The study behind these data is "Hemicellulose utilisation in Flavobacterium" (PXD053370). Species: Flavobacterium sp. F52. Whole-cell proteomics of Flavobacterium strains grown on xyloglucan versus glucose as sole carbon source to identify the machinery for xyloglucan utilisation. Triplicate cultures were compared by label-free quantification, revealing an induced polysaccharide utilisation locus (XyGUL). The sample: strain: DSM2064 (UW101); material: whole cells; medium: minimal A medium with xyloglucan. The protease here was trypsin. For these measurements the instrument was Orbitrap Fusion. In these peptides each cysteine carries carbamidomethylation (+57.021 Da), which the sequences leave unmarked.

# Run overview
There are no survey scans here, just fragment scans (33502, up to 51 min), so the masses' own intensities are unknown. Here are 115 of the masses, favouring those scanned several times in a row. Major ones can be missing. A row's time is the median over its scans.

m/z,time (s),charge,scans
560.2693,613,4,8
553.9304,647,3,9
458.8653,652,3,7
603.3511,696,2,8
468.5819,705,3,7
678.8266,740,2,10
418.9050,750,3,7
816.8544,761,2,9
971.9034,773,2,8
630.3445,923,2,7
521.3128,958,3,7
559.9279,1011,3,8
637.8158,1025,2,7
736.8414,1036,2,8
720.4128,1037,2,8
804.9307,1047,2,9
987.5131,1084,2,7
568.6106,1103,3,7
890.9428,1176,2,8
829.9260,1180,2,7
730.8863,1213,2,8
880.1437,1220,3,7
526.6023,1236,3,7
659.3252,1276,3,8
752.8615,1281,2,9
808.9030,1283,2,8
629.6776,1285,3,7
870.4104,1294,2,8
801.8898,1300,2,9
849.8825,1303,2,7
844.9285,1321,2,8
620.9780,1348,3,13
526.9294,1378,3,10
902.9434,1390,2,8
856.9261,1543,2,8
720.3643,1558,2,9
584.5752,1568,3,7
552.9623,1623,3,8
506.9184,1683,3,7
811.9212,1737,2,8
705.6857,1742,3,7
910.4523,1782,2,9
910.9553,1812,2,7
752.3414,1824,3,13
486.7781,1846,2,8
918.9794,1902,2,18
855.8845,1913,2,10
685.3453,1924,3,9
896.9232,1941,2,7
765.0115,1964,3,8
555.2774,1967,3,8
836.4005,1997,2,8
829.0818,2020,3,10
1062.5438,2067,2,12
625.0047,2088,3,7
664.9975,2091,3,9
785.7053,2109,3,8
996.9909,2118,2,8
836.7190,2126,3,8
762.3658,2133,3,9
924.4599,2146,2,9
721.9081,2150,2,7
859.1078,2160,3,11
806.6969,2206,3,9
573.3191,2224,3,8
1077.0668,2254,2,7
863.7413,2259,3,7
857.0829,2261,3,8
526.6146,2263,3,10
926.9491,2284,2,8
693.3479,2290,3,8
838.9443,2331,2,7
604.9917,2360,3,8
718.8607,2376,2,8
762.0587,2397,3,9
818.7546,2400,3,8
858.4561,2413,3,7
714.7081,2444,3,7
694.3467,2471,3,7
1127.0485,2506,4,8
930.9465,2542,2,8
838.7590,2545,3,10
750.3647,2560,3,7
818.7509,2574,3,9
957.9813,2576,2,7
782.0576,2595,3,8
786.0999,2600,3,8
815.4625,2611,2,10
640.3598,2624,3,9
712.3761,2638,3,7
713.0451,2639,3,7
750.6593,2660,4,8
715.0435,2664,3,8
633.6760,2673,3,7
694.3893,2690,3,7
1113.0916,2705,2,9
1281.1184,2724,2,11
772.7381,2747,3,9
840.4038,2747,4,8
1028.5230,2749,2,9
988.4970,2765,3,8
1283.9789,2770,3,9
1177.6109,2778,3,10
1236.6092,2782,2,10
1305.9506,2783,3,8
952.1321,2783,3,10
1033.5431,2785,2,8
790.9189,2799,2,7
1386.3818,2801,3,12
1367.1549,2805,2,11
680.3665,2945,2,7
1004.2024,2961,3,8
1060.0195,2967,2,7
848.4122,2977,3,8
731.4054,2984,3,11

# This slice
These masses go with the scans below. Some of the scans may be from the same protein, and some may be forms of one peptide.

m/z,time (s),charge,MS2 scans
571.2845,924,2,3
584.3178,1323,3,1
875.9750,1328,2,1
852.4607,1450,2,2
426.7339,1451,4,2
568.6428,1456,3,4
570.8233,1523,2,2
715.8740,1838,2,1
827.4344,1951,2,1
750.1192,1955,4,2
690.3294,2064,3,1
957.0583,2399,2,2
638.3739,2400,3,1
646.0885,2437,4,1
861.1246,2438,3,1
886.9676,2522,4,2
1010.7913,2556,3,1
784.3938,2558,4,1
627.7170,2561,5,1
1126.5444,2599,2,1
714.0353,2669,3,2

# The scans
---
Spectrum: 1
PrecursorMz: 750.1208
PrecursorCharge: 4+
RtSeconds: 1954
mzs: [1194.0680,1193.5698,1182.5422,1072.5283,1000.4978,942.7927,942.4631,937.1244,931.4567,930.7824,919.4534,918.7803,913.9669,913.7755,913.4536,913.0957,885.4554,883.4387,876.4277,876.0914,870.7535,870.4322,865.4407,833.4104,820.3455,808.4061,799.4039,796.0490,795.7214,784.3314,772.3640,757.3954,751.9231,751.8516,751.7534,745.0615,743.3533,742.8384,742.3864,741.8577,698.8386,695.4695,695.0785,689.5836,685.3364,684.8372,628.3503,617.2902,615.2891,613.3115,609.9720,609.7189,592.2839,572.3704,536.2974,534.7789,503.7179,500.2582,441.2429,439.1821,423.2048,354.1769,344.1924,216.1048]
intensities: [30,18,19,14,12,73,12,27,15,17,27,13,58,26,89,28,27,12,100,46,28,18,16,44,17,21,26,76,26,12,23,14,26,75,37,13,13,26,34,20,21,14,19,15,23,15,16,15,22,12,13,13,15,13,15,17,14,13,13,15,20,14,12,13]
Possible sequences: unknown

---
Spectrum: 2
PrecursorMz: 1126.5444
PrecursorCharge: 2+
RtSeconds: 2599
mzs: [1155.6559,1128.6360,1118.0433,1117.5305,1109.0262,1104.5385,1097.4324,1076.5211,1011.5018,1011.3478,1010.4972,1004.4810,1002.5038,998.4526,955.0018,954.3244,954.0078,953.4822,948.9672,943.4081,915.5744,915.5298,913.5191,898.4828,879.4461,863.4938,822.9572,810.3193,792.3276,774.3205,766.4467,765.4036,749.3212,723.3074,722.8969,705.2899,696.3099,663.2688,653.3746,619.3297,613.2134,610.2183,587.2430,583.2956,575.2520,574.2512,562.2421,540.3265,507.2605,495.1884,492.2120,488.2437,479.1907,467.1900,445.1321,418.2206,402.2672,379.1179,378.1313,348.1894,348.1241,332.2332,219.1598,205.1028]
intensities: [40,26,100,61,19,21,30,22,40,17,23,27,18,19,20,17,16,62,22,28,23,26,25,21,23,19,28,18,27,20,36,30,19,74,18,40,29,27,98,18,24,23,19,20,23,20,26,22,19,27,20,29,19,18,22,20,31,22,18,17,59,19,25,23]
Possible sequences:
1. TMDFDLSASELEFINHAIAK (prob. 0.99)
Identified fragments: a2+ (205.1028), b3+ (348.1241), y4+ (402.2672), a4+ (467.1900), b4+ (495.1884), b5+ (610.2183), y6+ (653.3746), b6-H2O+ (705.2899), b6+ (723.3074), y14++ (765.4036), y7+ (766.4467), b7-H2O+ (792.3276), b7+ (810.3193), y16++ (879.4461), y8+ (913.5191), y18++ (1010.4972), b10+ (1097.4324), precursor-H2O++ (1117.5305), precursor-NH3++ (1118.0433), y10+ (1155.6559)

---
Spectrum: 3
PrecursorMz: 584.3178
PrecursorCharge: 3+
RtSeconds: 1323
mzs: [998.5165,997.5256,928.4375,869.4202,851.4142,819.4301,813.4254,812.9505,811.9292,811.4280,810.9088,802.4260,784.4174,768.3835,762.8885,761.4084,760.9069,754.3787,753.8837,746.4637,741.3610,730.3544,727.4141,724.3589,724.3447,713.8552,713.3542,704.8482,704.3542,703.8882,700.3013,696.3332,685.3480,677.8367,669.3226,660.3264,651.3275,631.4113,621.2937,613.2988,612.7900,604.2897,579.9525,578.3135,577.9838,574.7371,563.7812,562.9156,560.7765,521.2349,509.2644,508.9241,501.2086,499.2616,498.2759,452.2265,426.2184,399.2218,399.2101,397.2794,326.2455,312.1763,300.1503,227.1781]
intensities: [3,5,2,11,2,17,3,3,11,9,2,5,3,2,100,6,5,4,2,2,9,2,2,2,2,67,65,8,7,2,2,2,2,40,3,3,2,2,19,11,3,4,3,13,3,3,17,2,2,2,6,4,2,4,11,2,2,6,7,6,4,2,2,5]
Possible sequences:
1. LLVALDEKQQDVSHR (prob. 0.99)
Identified fragments: y2+ (312.1763), b3+ (326.2455), b4+ (397.2794), y3+ (399.2101), internal VALD (399.2218), y4+ (498.2759), y8++ (499.2616), y9++ (563.7812), precursor-H2O+++ (578.3135), y5+ (613.2988), y10++ (621.2937), y11-NH3++ (669.3226), y11++ (677.8367), y12-H2O++ (704.3542), y12-NH3++ (704.8482), y12++ (713.3542), y12++ iso1 (713.8552), y6+ (741.3610), y13-H2O++ (753.8837), y13-NH3++ (754.3787), y13++ (762.8885), y14++ (819.4301), y7-H2O+ (851.4142), y7+ (869.4202)

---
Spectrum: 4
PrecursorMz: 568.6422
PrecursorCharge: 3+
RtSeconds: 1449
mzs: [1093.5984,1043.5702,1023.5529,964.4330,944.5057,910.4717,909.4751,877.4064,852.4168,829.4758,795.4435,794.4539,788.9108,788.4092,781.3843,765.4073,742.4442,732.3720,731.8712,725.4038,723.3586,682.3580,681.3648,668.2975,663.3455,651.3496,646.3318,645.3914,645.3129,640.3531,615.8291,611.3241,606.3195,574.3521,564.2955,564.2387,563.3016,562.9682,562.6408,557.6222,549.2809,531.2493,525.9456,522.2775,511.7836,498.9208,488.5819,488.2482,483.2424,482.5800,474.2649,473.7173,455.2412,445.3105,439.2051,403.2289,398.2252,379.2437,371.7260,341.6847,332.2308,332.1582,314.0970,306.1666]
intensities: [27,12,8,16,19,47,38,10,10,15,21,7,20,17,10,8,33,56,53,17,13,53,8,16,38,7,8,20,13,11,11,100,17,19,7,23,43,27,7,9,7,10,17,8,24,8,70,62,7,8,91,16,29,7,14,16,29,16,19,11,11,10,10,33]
Possible sequences:
1. KLHNSTLDLAHALDR (prob. 0.99)
Identified fragments: y5++ (306.1666), y6++ (341.6847), b3+ (379.2437), y7++ (398.2252), y3+ (403.2289), b8++ (455.2412), y4+ (474.2649), y13+++ (488.2482), y13+++ iso1 (488.5819), b9++ (511.7836), y14+++ (525.9456), precursor-H2O+++ (562.6408), precursor-NH3+++ (562.9682), precursor-NH3+++ iso1 (563.3016), y11++ (606.3195), y5+ (611.3241), b11++ (615.8291), b12++ (651.3496), y12++ (663.3455), b6+ (681.3648), y6+ (682.3580), y13-NH3++ (723.3586), y13++ (731.8712), y13++ iso1 (732.3720), b14++ (765.4073), y14++ (788.4092), y14++ iso1 (788.9108), b7+ (794.4539), y7+ (795.4435), b8+ (909.4751), y8+ (910.4717), y9+ (1023.5529), b10+ (1093.5984)

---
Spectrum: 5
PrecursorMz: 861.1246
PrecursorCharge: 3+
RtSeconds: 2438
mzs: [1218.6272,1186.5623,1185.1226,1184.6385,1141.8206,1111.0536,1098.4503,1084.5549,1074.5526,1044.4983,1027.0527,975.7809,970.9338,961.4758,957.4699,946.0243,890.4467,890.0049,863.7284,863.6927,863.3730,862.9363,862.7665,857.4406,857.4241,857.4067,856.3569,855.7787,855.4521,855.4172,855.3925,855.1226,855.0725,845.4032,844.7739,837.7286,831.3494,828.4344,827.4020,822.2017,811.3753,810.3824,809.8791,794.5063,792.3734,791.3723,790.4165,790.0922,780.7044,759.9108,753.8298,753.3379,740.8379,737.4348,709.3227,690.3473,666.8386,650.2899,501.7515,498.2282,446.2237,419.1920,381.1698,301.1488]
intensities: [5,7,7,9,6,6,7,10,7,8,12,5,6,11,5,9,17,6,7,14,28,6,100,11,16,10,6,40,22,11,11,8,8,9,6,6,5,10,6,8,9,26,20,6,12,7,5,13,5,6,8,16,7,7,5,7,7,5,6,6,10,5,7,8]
Possible sequences:
1. VNSIDYLMKPIDKSELEFALQK (prob. 0.60)
Identified fragments: b3+ (301.1488), y20+++ (790.0922), precursor-H2O+++ (855.1226), precursor-NH3+++ (855.4521), precursor-NH3+++ iso1 (855.7787), y17++ (1027.0527), y18++ (1084.5549), y20++ (1184.6385)

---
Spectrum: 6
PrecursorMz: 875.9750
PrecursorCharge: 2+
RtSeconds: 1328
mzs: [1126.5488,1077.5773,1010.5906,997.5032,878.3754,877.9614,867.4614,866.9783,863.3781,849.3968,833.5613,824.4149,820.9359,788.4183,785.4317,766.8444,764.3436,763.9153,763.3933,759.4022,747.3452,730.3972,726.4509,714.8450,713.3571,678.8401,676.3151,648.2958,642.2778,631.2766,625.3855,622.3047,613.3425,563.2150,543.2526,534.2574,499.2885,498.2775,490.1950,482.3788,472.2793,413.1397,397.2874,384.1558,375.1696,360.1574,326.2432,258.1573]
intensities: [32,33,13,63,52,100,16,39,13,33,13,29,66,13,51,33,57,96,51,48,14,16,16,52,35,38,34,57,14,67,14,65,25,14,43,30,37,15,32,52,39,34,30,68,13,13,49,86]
The same neutral mass as scan 3, in a different charge state and at about the same time. The peaks in common include that scan's b3+, b4+, y4+ and y12++.
Possible sequences:
1. LLVALDEKQQDVSHR (prob. 0.90)
Identified fragments: b3+ (326.2432), b4+ (397.2874), y4+ (498.2775), b6+ (625.3855), y12++ (713.3571), precursor-H2O++ (866.9783), precursor-NH3++ (867.4614), y8+ (997.5032), b9+ (1010.5906), y9+ (1126.5488)

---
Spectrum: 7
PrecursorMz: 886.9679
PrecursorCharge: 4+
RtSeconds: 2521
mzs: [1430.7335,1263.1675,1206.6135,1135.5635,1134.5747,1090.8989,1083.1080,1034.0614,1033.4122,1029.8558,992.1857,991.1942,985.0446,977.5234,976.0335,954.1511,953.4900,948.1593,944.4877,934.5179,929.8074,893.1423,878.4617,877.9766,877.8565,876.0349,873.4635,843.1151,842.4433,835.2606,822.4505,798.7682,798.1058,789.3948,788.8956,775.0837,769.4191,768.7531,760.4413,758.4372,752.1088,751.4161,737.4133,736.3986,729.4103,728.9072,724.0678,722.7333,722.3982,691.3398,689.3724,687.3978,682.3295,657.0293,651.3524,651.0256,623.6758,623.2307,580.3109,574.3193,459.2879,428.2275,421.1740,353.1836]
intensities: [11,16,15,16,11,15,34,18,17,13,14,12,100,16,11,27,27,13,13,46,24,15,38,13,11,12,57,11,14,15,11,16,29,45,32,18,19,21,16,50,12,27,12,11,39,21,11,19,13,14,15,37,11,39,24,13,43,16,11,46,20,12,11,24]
Possible sequences:
1. IKLEDWIYKPGIPSNITPVSSADFDAIDAIQK (prob. 0.99)
Identified fragments: internal SADF (421.1740), y8-H2O++ (428.2275), y4+ (459.2879), y5+ (574.3193), b17+++ (657.0293), y13-NH3++ (682.3295), y6+ (687.3978), b18+++ (689.3724), b19+++ (722.3982), b19+++ iso1 (722.7333), b12++ (728.9072), b20+++ (751.4161), y7+ (758.4372), y15++ (788.8956), y15++ iso1 (789.3948), b23+++ (842.4433), y8+ (873.4635), b15++ (877.9766), b25+++ (929.8074), b16++ (934.5179), b26+++ (953.4900), b17-H2O++ (976.0335), b17++ (985.0446), b27+++ (991.1942), b19++ (1083.1080), b30+++ (1090.8989), y10+ (1135.5635), y11+ (1206.6135), b23++ (1263.1675)

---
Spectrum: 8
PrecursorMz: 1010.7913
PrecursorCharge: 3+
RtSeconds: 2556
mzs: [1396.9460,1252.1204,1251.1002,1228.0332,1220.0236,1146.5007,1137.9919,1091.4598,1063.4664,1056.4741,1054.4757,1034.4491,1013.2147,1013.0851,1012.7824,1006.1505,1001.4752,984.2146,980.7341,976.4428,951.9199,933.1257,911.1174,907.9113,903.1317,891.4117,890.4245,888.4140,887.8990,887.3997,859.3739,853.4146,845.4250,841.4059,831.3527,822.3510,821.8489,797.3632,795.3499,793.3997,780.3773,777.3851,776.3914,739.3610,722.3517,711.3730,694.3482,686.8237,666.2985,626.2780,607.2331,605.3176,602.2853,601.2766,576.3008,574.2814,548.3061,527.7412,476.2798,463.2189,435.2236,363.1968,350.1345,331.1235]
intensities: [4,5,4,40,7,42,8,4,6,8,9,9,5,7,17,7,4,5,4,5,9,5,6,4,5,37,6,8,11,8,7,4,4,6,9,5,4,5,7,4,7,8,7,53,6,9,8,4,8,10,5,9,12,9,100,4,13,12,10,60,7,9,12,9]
Possible sequences:
1. SDFLIYPEYEITNDEFYN(+0.98)GNEISTR (prob. 0.95)
Identified fragments: internal TND (331.1235), b3+ (350.1345), y3+ (363.1968), a4+ (435.2236), b4+ (463.2189), y4+ (476.2798), y9++ (527.7412), a5+ (548.3061), b5+ (576.3008), y10++ (601.2766), y5+ (605.3176), a6+ (711.3730), b6+ (739.3610), y7+ (776.3914), y14-H2O++ (821.8489), y14-NH3++ (822.3510), y15++ (887.3997), y15++ iso1 (887.8990), y8+ (891.4117), y16++ (951.9199), y9+ (1054.4757), y19-NH3++ (1137.9919), y19++ (1146.5007), y20++ (1228.0332)

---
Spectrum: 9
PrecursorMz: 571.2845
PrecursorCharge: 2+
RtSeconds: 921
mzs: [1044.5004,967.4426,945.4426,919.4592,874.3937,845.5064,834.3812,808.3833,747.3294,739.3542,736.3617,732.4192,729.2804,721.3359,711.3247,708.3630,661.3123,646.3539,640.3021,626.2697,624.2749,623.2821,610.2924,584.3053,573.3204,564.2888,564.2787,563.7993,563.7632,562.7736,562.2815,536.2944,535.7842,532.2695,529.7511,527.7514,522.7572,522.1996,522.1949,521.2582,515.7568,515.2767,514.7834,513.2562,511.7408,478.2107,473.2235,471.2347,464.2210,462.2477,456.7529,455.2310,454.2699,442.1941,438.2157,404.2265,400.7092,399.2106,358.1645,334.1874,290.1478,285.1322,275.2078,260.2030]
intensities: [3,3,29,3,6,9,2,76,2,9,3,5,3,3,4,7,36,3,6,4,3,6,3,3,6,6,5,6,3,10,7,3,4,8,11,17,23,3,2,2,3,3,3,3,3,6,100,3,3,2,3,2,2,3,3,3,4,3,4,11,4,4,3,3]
Possible sequences:
1. PVHFEEIDR (prob. 0.90)
Identified fragments: internal HF (285.1322), y2+ (290.1478), b3+ (334.1874), y7-H2O++ (464.2210), y7++ (473.2235), y8++ (522.7572), y4+ (532.2695), precursor-H2O++ (562.2815), precursor-NH3++ (562.7736), b5+ (610.2924), y5+ (661.3123), b6-H2O+ (721.3359), b6+ (739.3542), y6+ (808.3833), y7+ (945.4426), b8+ (967.4426), y8+ (1044.5004)

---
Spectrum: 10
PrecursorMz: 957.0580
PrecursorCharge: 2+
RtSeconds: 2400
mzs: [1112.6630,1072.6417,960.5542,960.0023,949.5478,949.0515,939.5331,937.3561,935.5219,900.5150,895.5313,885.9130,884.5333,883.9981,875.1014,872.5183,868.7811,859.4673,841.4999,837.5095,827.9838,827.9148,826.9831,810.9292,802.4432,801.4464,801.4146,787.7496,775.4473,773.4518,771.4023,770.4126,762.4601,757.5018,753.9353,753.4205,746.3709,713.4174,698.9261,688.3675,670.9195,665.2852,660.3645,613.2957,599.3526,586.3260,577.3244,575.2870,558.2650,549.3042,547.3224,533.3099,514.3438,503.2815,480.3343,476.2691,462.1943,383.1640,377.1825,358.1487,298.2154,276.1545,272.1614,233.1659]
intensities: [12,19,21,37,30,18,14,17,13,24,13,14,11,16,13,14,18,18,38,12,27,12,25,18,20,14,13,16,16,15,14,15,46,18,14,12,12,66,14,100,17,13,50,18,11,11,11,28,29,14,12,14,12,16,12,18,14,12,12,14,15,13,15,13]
Possible sequences:
1. LFEQGIITGIKPILNEK (prob. 0.99)
Identified fragments: a2+ (233.1659), internal ITG (272.1614), y2+ (276.1545), internal FEQG (462.1943), y4+ (503.2815), b5+ (575.2870), b6+ (688.3675), y6+ (713.4174), b14++ (762.4601), a7+ (773.4518), b7+ (801.4464), y15++ (826.9831), b16++ (883.9981), y16++ (900.5150), y10+ (1112.6630)

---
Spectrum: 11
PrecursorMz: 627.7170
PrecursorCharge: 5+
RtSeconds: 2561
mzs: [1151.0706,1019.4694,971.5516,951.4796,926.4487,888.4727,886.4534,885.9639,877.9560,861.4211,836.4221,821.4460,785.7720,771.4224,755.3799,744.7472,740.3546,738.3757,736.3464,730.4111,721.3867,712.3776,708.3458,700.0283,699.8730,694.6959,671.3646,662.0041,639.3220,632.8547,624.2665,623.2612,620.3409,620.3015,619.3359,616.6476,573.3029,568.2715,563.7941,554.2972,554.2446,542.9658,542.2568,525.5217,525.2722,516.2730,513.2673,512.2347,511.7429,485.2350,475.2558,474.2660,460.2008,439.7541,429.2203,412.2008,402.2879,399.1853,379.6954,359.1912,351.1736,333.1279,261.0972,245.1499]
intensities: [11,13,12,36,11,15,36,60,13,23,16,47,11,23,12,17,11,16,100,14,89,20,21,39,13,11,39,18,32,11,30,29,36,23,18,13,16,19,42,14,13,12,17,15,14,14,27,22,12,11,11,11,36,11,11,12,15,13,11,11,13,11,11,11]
Possible sequences:
1. TDKDYLVSDPVMETVTTLTHEELDKVR (prob. 0.99)
Identified fragments: internal VSDP (399.1853), y3+ (402.2879), b4+ (460.2008), y8++ (513.2673), y9++ (563.7941), y10++ (620.3409), b5+ (623.2612), y18+++ (700.0283), y12-H2O++ (712.3776), y12++ (721.3867), b6+ (736.3464), y19+++ (738.3757), y14++ (821.4460), y15++ (885.9639), y7+ (888.4727), y16++ (951.4796), b9-H2O+ (1019.4694)

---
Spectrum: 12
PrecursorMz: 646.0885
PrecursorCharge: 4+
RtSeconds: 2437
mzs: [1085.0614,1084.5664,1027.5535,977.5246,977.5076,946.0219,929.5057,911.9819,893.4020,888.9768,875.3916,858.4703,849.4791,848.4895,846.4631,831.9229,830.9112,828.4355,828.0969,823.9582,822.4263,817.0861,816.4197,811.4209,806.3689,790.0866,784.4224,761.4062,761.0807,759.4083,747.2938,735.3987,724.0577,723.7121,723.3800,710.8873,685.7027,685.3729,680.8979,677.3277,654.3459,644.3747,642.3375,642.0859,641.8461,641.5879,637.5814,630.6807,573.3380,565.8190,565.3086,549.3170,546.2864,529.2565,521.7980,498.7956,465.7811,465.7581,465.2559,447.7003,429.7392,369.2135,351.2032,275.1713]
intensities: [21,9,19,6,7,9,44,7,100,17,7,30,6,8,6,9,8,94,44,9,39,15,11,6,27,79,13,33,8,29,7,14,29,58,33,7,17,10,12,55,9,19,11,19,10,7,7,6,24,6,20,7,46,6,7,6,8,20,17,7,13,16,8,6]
Possible sequences:
1. VNSIDYLMKPIDKSELEFALQK (prob. 0.90)
Identified fragments: y2+ (275.1713), b5+ (529.2565), y14+++ (549.3170), y16+++ (630.6807), precursor-H2O++++ (641.5879), precursor-NH3++++ (641.8461), y11++ (654.3459), y12++ (710.8873), y18+++ (723.3800), y18+++ iso1 (723.7121), y6+ (735.3987), b13++ (759.4083), y19+++ (761.0807), y20+++ (790.0866), y21+++ (828.0969), y21+++ iso1 (828.4355), y7+ (848.4895), y15++ (888.9768), y8+ (977.5246), y18++ (1084.5664), y18++ iso1 (1085.0614)
Another precursor seems to contribute: KFPSIAVDAISEMGDNLK [z=3] - y5+ (546.2864), b5+ (573.3380), b6+ (644.3747), y6+ (677.3277), y7+ (806.3689), b8+ (858.4703), y8+ (893.4020), b9+ (929.5057)

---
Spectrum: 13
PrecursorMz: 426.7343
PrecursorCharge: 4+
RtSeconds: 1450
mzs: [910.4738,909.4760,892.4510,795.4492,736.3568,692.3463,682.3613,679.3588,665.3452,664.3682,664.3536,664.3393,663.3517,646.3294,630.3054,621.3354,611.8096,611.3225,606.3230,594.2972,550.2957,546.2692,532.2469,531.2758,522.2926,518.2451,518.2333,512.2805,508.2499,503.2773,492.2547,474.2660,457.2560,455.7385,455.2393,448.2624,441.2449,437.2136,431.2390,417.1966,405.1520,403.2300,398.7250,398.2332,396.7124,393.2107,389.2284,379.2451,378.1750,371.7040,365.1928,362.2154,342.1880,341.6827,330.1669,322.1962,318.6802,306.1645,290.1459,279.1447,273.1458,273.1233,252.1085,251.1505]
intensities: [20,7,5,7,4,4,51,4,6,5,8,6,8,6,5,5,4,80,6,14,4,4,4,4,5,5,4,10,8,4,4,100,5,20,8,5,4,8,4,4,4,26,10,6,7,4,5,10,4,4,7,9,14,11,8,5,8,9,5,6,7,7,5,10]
Same neutral mass as scan 4, in a different charge state and at about the same time. Shared peaks include scan 4's y5++, y6+, y6++, y7+, y7++, y8+, y11++ and y12++.
Possible sequences:
1. KLHNSTLDLAHALDR (prob. 0.99)
Identified fragments: internal LH (251.1505), internal HN (252.1085), y2-NH3+ (273.1233), y2+ (290.1459), y5++ (306.1645), internal TLD (330.1669), y6++ (341.6827), b3-NH3+ (362.2154), internal LHN (365.1928), b3+ (379.2451), y7-H2O++ (389.2284), y7++ (398.2332), y3+ (403.2300), internal STLD (417.1966), internal DLAH (437.2136), b8++ (455.2393), y8++ (455.7385), y4+ (474.2660), b9-NH3++ (503.2773), y9++ (512.2805), y5-NH3+ (594.2972), y11++ (606.3230), y5+ (611.3225), y12++ (663.3517), b6-NH3+ (664.3393), y6-H2O+ (664.3536), y6-NH3+ (665.3452), y6+ (682.3613), y7+ (795.4492), b8-NH3+ (892.4510), b8+ (909.4760), y8+ (910.4738)

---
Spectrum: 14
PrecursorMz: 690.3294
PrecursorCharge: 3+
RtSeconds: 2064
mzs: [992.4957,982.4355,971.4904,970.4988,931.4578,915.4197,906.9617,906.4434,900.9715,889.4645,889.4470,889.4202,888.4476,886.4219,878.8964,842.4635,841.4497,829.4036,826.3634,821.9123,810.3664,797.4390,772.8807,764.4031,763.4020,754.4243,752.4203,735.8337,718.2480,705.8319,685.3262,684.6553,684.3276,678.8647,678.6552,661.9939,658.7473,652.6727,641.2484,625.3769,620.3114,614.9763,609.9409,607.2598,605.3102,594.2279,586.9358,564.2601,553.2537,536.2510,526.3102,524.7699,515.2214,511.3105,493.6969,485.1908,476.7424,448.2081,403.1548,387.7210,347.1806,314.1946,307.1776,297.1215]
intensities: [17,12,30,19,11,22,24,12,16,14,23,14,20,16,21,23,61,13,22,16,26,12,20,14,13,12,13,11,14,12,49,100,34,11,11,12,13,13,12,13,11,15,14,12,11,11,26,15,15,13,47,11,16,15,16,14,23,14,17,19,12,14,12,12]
Possible sequences:
1. QLAHMMNCLESEVHTLR (prob. 0.99)
Identified fragments: y8-H2O++ (476.7424), b8-NH3++ (485.1908), b8++ (493.6969), y4+ (526.3102), b5-NH3+ (564.2601), y5+ (625.3769), precursor-H2O+++ (684.3276), precursor-NH3+++ (684.6553), y12-H2O++ (735.8337), y6+ (754.4243), y13++ (810.3664), b7+ (826.3634), y7+ (841.4497), y14++ (878.8964), y8+ (970.4988)

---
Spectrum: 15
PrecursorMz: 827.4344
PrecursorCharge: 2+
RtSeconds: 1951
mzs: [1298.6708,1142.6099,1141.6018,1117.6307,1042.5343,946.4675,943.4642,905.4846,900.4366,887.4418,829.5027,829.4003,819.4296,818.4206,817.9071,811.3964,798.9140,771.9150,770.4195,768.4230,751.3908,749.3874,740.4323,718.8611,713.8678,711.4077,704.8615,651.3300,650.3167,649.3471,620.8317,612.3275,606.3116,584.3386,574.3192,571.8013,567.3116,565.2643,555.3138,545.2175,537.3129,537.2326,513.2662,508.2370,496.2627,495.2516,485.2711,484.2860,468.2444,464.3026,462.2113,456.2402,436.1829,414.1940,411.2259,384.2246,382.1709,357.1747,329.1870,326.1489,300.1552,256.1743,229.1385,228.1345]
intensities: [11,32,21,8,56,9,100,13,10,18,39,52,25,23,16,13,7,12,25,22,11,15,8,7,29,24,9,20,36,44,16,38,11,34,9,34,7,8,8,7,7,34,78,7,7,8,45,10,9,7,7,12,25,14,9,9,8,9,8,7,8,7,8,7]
Possible sequences:
1. GGLEGVVVGHVLTCEK (prob. 0.99)
Identified fragments: b3+ (228.1345), internal GLE (300.1552), b4+ (357.1747), b5+ (414.1940), y3+ (436.1829), a6+ (485.2711), b6-H2O+ (495.2516), b6+ (513.2662), y4+ (537.2326), a7+ (584.3386), b7+ (612.3275), y11++ (620.8317), y12++ (649.3471), y5+ (650.3167), y13-H2O++ (704.8615), b8+ (711.4077), y13++ (713.8678), a9+ (740.4323), y6+ (749.3874), b9+ (768.4230), y14++ (770.4195), y15++ (798.9140), precursor-H2O++ (818.4206), b10+ (905.4846), y8+ (943.4642), y9+ (1042.5343), b12+ (1117.6307), y10+ (1141.6018)

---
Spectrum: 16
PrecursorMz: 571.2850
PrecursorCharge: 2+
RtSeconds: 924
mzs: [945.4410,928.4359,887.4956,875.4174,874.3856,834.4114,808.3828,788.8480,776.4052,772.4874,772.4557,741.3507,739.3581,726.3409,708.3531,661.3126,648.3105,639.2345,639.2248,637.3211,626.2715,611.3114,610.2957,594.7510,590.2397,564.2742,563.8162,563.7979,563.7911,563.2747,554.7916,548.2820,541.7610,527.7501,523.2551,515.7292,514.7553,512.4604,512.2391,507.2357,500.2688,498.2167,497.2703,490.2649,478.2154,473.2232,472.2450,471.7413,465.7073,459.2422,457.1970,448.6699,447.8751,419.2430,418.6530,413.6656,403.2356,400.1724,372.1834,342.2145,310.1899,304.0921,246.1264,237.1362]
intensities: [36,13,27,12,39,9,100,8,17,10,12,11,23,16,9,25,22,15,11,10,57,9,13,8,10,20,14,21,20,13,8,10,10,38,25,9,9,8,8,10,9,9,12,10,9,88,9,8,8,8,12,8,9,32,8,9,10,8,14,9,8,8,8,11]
The same precursor as scan 9 and at about the same time. The peaks in common include that scan's b5+, y5+, y6+, y7+ and y7++.
Possible sequences:
1. PVHFEEIDR (prob. 0.85)
Identified fragments: y7++ (473.2232), b5+ (610.2957), y5+ (661.3126), y6+ (808.3828), b7-H2O+ (834.4114), y7+ (945.4410)

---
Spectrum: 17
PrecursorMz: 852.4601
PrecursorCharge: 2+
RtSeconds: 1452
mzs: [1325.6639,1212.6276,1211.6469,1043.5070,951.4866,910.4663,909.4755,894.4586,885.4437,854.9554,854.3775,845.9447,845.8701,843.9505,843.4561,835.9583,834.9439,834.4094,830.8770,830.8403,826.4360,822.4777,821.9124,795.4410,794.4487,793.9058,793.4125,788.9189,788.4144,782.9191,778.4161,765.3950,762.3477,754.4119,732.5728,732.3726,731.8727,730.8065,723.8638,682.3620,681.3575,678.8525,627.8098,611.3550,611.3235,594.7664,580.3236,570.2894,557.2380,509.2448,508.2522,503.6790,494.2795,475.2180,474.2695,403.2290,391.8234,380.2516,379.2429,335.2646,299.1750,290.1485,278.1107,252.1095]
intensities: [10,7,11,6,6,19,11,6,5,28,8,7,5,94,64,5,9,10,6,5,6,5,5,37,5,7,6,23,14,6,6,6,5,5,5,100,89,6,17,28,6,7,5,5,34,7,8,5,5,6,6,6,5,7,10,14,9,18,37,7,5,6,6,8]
Same neutral mass as scan 4, in a different charge state and at about the same time. Recurring here: that scan's y3+, y4+, y5+, y6+, y7+, y8+, y13++ and y14++.
Possible sequences:
1. KLHNSTLDLAHALDR (prob. 0.99)
Identified fragments: internal HN (252.1095), y2+ (290.1485), b3+ (379.2429), y3+ (403.2290), y4+ (474.2695), b5+ (580.3236), y5+ (611.3235), b6+ (681.3575), y6+ (682.3620), y13++ (731.8727), y13++ iso1 (732.3726), b14++ (765.3950), y7-NH3+ (778.4161), y14++ (788.4144), y14++ iso1 (788.9189), b7+ (794.4487), y7+ (795.4410), precursor-H2O++ (843.4561), precursor-NH3++ (843.9505), b8+ (909.4755), y8+ (910.4663), y11+ (1211.6469), b11-H2O+ (1212.6276), y12+ (1325.6639)

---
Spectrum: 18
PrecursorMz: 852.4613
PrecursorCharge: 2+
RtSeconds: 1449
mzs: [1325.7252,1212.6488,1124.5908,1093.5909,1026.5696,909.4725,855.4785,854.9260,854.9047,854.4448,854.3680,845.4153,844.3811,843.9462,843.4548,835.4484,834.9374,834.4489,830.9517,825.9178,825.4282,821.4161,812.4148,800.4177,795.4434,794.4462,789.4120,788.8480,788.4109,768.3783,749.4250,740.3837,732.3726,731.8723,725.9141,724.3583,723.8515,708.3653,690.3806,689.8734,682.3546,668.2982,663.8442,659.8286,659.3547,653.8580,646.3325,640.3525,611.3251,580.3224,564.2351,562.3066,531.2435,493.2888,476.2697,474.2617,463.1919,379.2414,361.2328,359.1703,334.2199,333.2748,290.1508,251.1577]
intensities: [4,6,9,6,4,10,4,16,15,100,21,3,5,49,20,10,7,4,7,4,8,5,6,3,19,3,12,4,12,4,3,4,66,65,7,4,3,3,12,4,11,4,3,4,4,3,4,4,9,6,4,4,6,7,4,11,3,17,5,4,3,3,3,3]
The same neutral mass as scan 13, at another charge and at about the same time. Recurring here: that scan's b3+, b8+, y2+, y4+, y5+, y6+ and y7+.
Possible sequences:
1. KLHNSTLDLAHALDR (prob. 0.99)
Identified fragments: y2+ (290.1508), b3-H2O+ (361.2328), b3+ (379.2414), y4+ (474.2617), b4-NH3+ (476.2697), b4+ (493.2888), b5-H2O+ (562.3066), b5+ (580.3224), y5+ (611.3251), y6+ (682.3546), y13++ (731.8723), y13++ iso1 (732.3726), y14++ (788.4109), b7+ (794.4462), y7+ (795.4434), precursor-H2O++ (843.4548), precursor-NH3++ (843.9462), b8+ (909.4725), b10+ (1093.5909), y10+ (1124.5908), b11-H2O+ (1212.6488)

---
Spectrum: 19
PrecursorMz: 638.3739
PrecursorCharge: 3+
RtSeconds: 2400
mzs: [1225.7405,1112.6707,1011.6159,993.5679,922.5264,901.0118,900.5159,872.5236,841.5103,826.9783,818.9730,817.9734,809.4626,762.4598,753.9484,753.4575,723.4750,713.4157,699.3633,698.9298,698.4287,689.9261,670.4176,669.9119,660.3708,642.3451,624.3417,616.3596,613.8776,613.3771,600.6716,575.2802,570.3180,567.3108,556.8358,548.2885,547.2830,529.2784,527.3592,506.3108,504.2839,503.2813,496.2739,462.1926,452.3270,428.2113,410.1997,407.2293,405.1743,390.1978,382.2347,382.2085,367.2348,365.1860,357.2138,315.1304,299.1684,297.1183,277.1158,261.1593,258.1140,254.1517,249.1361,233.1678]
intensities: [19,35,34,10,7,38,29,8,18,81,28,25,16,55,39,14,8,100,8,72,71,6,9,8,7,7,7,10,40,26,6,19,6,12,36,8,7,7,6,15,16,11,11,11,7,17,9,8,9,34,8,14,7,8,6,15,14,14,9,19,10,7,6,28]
The same neutral mass as scan 10, at another charge and at about the same time. Shared peaks include that scan's b5+, b14++, y4+, y6+, y10+, y15++ and y16++.
Possible sequences:
1. LFEQGIITGIKPILNEK (prob. 0.99)
Identified fragments: a2+ (233.1678), b2+ (261.1593), internal FE (277.1158), internal EQG-H2O (297.1183), internal QGI (299.1684), internal EQG (315.1304), y6++ (357.2138), b3+ (390.1978), internal FEQ (405.1743), internal EQGI (428.2113), internal FEQG (462.1926), y4+ (503.2813), y9++ (506.3108), a5+ (547.2830), y10++ (556.8358), internal PILNE (567.3108), b5+ (575.2802), y11++ (613.3771), y5+ (616.3596), y12++ (669.9119), y12++ iso1 (670.4176), y13++ (698.4287), y13++ iso1 (698.9298), y6+ (713.4157), b14-H2O++ (753.4575), b14-NH3++ (753.9484), b14++ (762.4598), y15-H2O++ (817.9734), y15++ (826.9783), y7+ (841.5103), y16++ (900.5159), y16++ iso1 (901.0118), y9+ (1011.6159), y10+ (1112.6707), y11+ (1225.7405)

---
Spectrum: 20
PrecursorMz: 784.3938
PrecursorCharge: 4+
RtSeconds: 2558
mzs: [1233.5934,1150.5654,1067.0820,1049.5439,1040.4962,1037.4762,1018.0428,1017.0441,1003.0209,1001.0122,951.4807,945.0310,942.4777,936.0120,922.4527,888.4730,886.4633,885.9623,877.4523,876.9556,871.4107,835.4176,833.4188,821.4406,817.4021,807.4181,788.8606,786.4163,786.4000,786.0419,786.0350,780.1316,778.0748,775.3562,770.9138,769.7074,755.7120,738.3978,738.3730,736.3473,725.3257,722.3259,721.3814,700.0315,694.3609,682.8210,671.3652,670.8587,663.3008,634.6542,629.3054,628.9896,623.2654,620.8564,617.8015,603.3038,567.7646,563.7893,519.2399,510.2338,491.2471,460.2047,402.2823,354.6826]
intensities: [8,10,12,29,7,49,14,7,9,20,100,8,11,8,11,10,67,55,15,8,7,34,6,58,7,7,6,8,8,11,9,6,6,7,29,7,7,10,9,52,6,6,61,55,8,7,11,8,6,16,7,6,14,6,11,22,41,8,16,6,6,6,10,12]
Same neutral mass as scan 11, at another charge and at about the same time. Shared peaks include that scan's y7+, y9++, y12++, y14++, y15++, y16++, y18+++ and y19+++.
Possible sequences:
1. TDKDYLVSDPVMETVTTLTHEELDKVR (prob. 0.99)
Identified fragments: y3+ (402.2823), b4+ (460.2047), internal DYLV (491.2471), b9-H2O++ (510.2338), b9++ (519.2399), y9++ (563.7893), b10++ (567.7646), b5+ (623.2654), y16+++ (634.6542), y11++ (670.8587), y11++ iso1 (671.3652), b12++ (682.8210), y18+++ (700.0315), y12++ (721.3814), b6+ (736.3473), y19+++ (738.3730), y13++ (770.9138), precursor-NH3++++ (780.1316), b14-H2O++ (788.8606), a7+ (807.4181), b7-H2O+ (817.4021), y14++ (821.4406), b7+ (835.4176), y15-H2O++ (876.9556), y15-NH3++ (877.4523), y15++ (885.9623), y15++ iso1 (886.4633), y7+ (888.4730), b8+ (922.4527), y16-H2O++ (942.4777), y16++ (951.4807), y17++ (1001.0122), b9+ (1037.4762), y18++ (1049.5439), y20++ (1150.5654), b11+ (1233.5934)

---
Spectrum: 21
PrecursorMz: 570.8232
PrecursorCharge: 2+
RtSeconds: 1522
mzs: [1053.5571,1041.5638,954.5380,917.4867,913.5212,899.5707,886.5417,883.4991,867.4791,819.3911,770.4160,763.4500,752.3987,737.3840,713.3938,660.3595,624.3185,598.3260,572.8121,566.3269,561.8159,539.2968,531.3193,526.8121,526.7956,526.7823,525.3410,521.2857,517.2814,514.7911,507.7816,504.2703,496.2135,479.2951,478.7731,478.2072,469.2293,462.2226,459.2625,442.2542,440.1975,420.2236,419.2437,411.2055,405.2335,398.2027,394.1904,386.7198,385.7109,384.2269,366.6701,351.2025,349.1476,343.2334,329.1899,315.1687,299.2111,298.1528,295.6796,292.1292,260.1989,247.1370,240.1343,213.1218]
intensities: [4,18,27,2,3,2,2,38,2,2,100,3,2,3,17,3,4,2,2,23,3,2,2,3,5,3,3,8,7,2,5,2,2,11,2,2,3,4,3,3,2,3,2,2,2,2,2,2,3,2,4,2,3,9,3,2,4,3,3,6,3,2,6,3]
Possible sequences:
1. VSAIGFSGFKK (prob. 0.99)
Identified fragments: b3-H2O+ (240.1343), internal GFS (292.1292), internal GFSG (349.1476), y7++ (385.7109), internal SGFK (420.2236), y8++ (442.2542), y4+ (479.2951), y10++ (521.2857), precursor-H2O++ (561.8159), y5+ (566.3269), y6+ (713.3938), y7-H2O+ (752.3987), y7+ (770.4160), y8+ (883.4991), y9+ (954.5380), y10+ (1041.5638)

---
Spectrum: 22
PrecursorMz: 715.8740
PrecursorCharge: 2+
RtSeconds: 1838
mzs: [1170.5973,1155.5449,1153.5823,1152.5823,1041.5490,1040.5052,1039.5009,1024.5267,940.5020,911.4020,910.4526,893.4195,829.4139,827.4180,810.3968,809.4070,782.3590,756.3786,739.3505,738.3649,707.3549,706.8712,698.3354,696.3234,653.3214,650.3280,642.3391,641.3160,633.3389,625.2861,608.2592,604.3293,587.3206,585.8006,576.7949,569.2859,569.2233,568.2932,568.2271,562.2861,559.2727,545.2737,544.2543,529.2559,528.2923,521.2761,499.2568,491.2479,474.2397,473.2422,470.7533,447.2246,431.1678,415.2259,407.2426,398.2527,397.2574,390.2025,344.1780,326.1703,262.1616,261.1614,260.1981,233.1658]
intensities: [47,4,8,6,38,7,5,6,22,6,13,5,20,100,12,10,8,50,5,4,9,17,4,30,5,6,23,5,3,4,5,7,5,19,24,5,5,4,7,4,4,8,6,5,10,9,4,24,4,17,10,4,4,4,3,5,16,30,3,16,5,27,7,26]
Possible sequences:
1. FIETLANNMHKL (prob. 0.99)
Identified fragments: a2+ (233.1658), y2+ (260.1981), b2+ (261.1614), b3+ (390.2025), y3+ (397.2574), internal ANNM (431.1678), y8++ (470.7533), b4-H2O+ (473.2422), b4+ (491.2479), y9++ (521.2761), y4+ (528.2923), y10-H2O++ (576.7949), y10++ (585.8006), b5+ (604.3293), y11-H2O++ (633.3389), b11-H2O++ (641.3160), y5+ (642.3391), b11++ (650.3280), precursor-H2O++ (706.8712), precursor-NH3++ (707.3549), y6-NH3+ (739.3505), y6+ (756.3786), y7-NH3+ (810.3968), y7+ (827.4180), y8+ (940.5020), y9-NH3+ (1024.5267), y9+ (1041.5490), y10-H2O+ (1152.5823), y10-NH3+ (1153.5823), y10+ (1170.5973)

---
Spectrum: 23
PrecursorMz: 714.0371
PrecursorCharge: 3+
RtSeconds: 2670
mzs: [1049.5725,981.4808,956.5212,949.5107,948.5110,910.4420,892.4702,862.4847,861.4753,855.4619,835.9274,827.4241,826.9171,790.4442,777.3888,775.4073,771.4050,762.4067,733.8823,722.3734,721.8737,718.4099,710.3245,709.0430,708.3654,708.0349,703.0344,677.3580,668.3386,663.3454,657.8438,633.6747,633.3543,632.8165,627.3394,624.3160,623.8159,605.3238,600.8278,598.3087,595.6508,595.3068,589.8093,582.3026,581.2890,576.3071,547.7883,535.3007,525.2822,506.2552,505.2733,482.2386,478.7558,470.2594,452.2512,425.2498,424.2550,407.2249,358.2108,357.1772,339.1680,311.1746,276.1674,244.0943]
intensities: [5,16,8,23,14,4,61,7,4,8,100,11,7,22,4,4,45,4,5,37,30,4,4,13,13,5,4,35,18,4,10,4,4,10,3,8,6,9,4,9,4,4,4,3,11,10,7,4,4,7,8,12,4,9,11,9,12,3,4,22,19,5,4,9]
Possible sequences:
1. ENLIEVQNMITHLVTETR (prob. 0.99)
Identified fragments: b2+ (244.0943), y2+ (276.1674), b3-H2O+ (339.1680), b3+ (357.1772), b4-H2O+ (452.2512), b4+ (470.2594), y8++ (478.7558), y4+ (506.2552), y9++ (535.3007), b5-H2O+ (581.2890), y10++ (600.8278), y5+ (605.3238), y11++ (657.8438), precursor-H2O+++ (708.0349), precursor-NH3+++ (708.3654), y6+ (718.4099), y12++ (721.8737), y12++ iso1 (722.3734), y13-H2O++ (762.4067), y13++ (771.4050), y14-H2O++ (826.9171), y14-NH3++ (827.4241), y14++ (835.9274), y7+ (855.4619), y15++ (892.4702), y8+ (956.5212)

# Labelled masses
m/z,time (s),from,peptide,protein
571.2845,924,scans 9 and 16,PVHFEEIDR,-
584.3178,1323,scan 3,LLVALDEKQQDVSHR,"ADP-ribose pyrophosphatase YjhB, NUDIX family (A0ABY0LFD7)"
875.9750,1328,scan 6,LLVALDEKQQDVSHR,"ADP-ribose pyrophosphatase YjhB, NUDIX family (A0ABY0LFD7)"
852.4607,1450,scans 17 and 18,KLHNSTLDLAHALDR,-
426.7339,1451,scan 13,KLHNSTLDLAHALDR,-
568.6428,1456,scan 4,KLHNSTLDLAHALDR,-
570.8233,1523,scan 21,VSAIGFSGFKK,-
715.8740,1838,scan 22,FIETLANNMHKL,Orotate phosphoribosyltransferase (A0AAC9GGD3)
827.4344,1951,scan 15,GGLEGVVVGHVLTCEK,-
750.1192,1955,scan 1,unlabelled,-
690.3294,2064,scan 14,QLAHMMNCLESEVHTLR,-
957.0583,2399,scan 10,LFEQGIITGIKPILNEK,-
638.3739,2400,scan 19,LFEQGIITGIKPILNEK,-
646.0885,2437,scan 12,VNSIDYLMKPIDKSELEFALQK,-
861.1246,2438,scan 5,VNSIDYLMKPIDKSELEFALQK (uncertain),-
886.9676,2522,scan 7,IKLEDWIYKPGIPSNITPVSSADFDAIDAIQK,-
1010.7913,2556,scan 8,SDFLIYPEYEITNDEFYN(+0.98)GNEISTR,-
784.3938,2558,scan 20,TDKDYLVSDPVMETVTTLTHEELDKVR,-
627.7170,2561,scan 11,TDKDYLVSDPVMETVTTLTHEELDKVR,-
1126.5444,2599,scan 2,TMDFDLSASELEFINHAIAK,-
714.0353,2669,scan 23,ENLIEVQNMITHLVTETR,-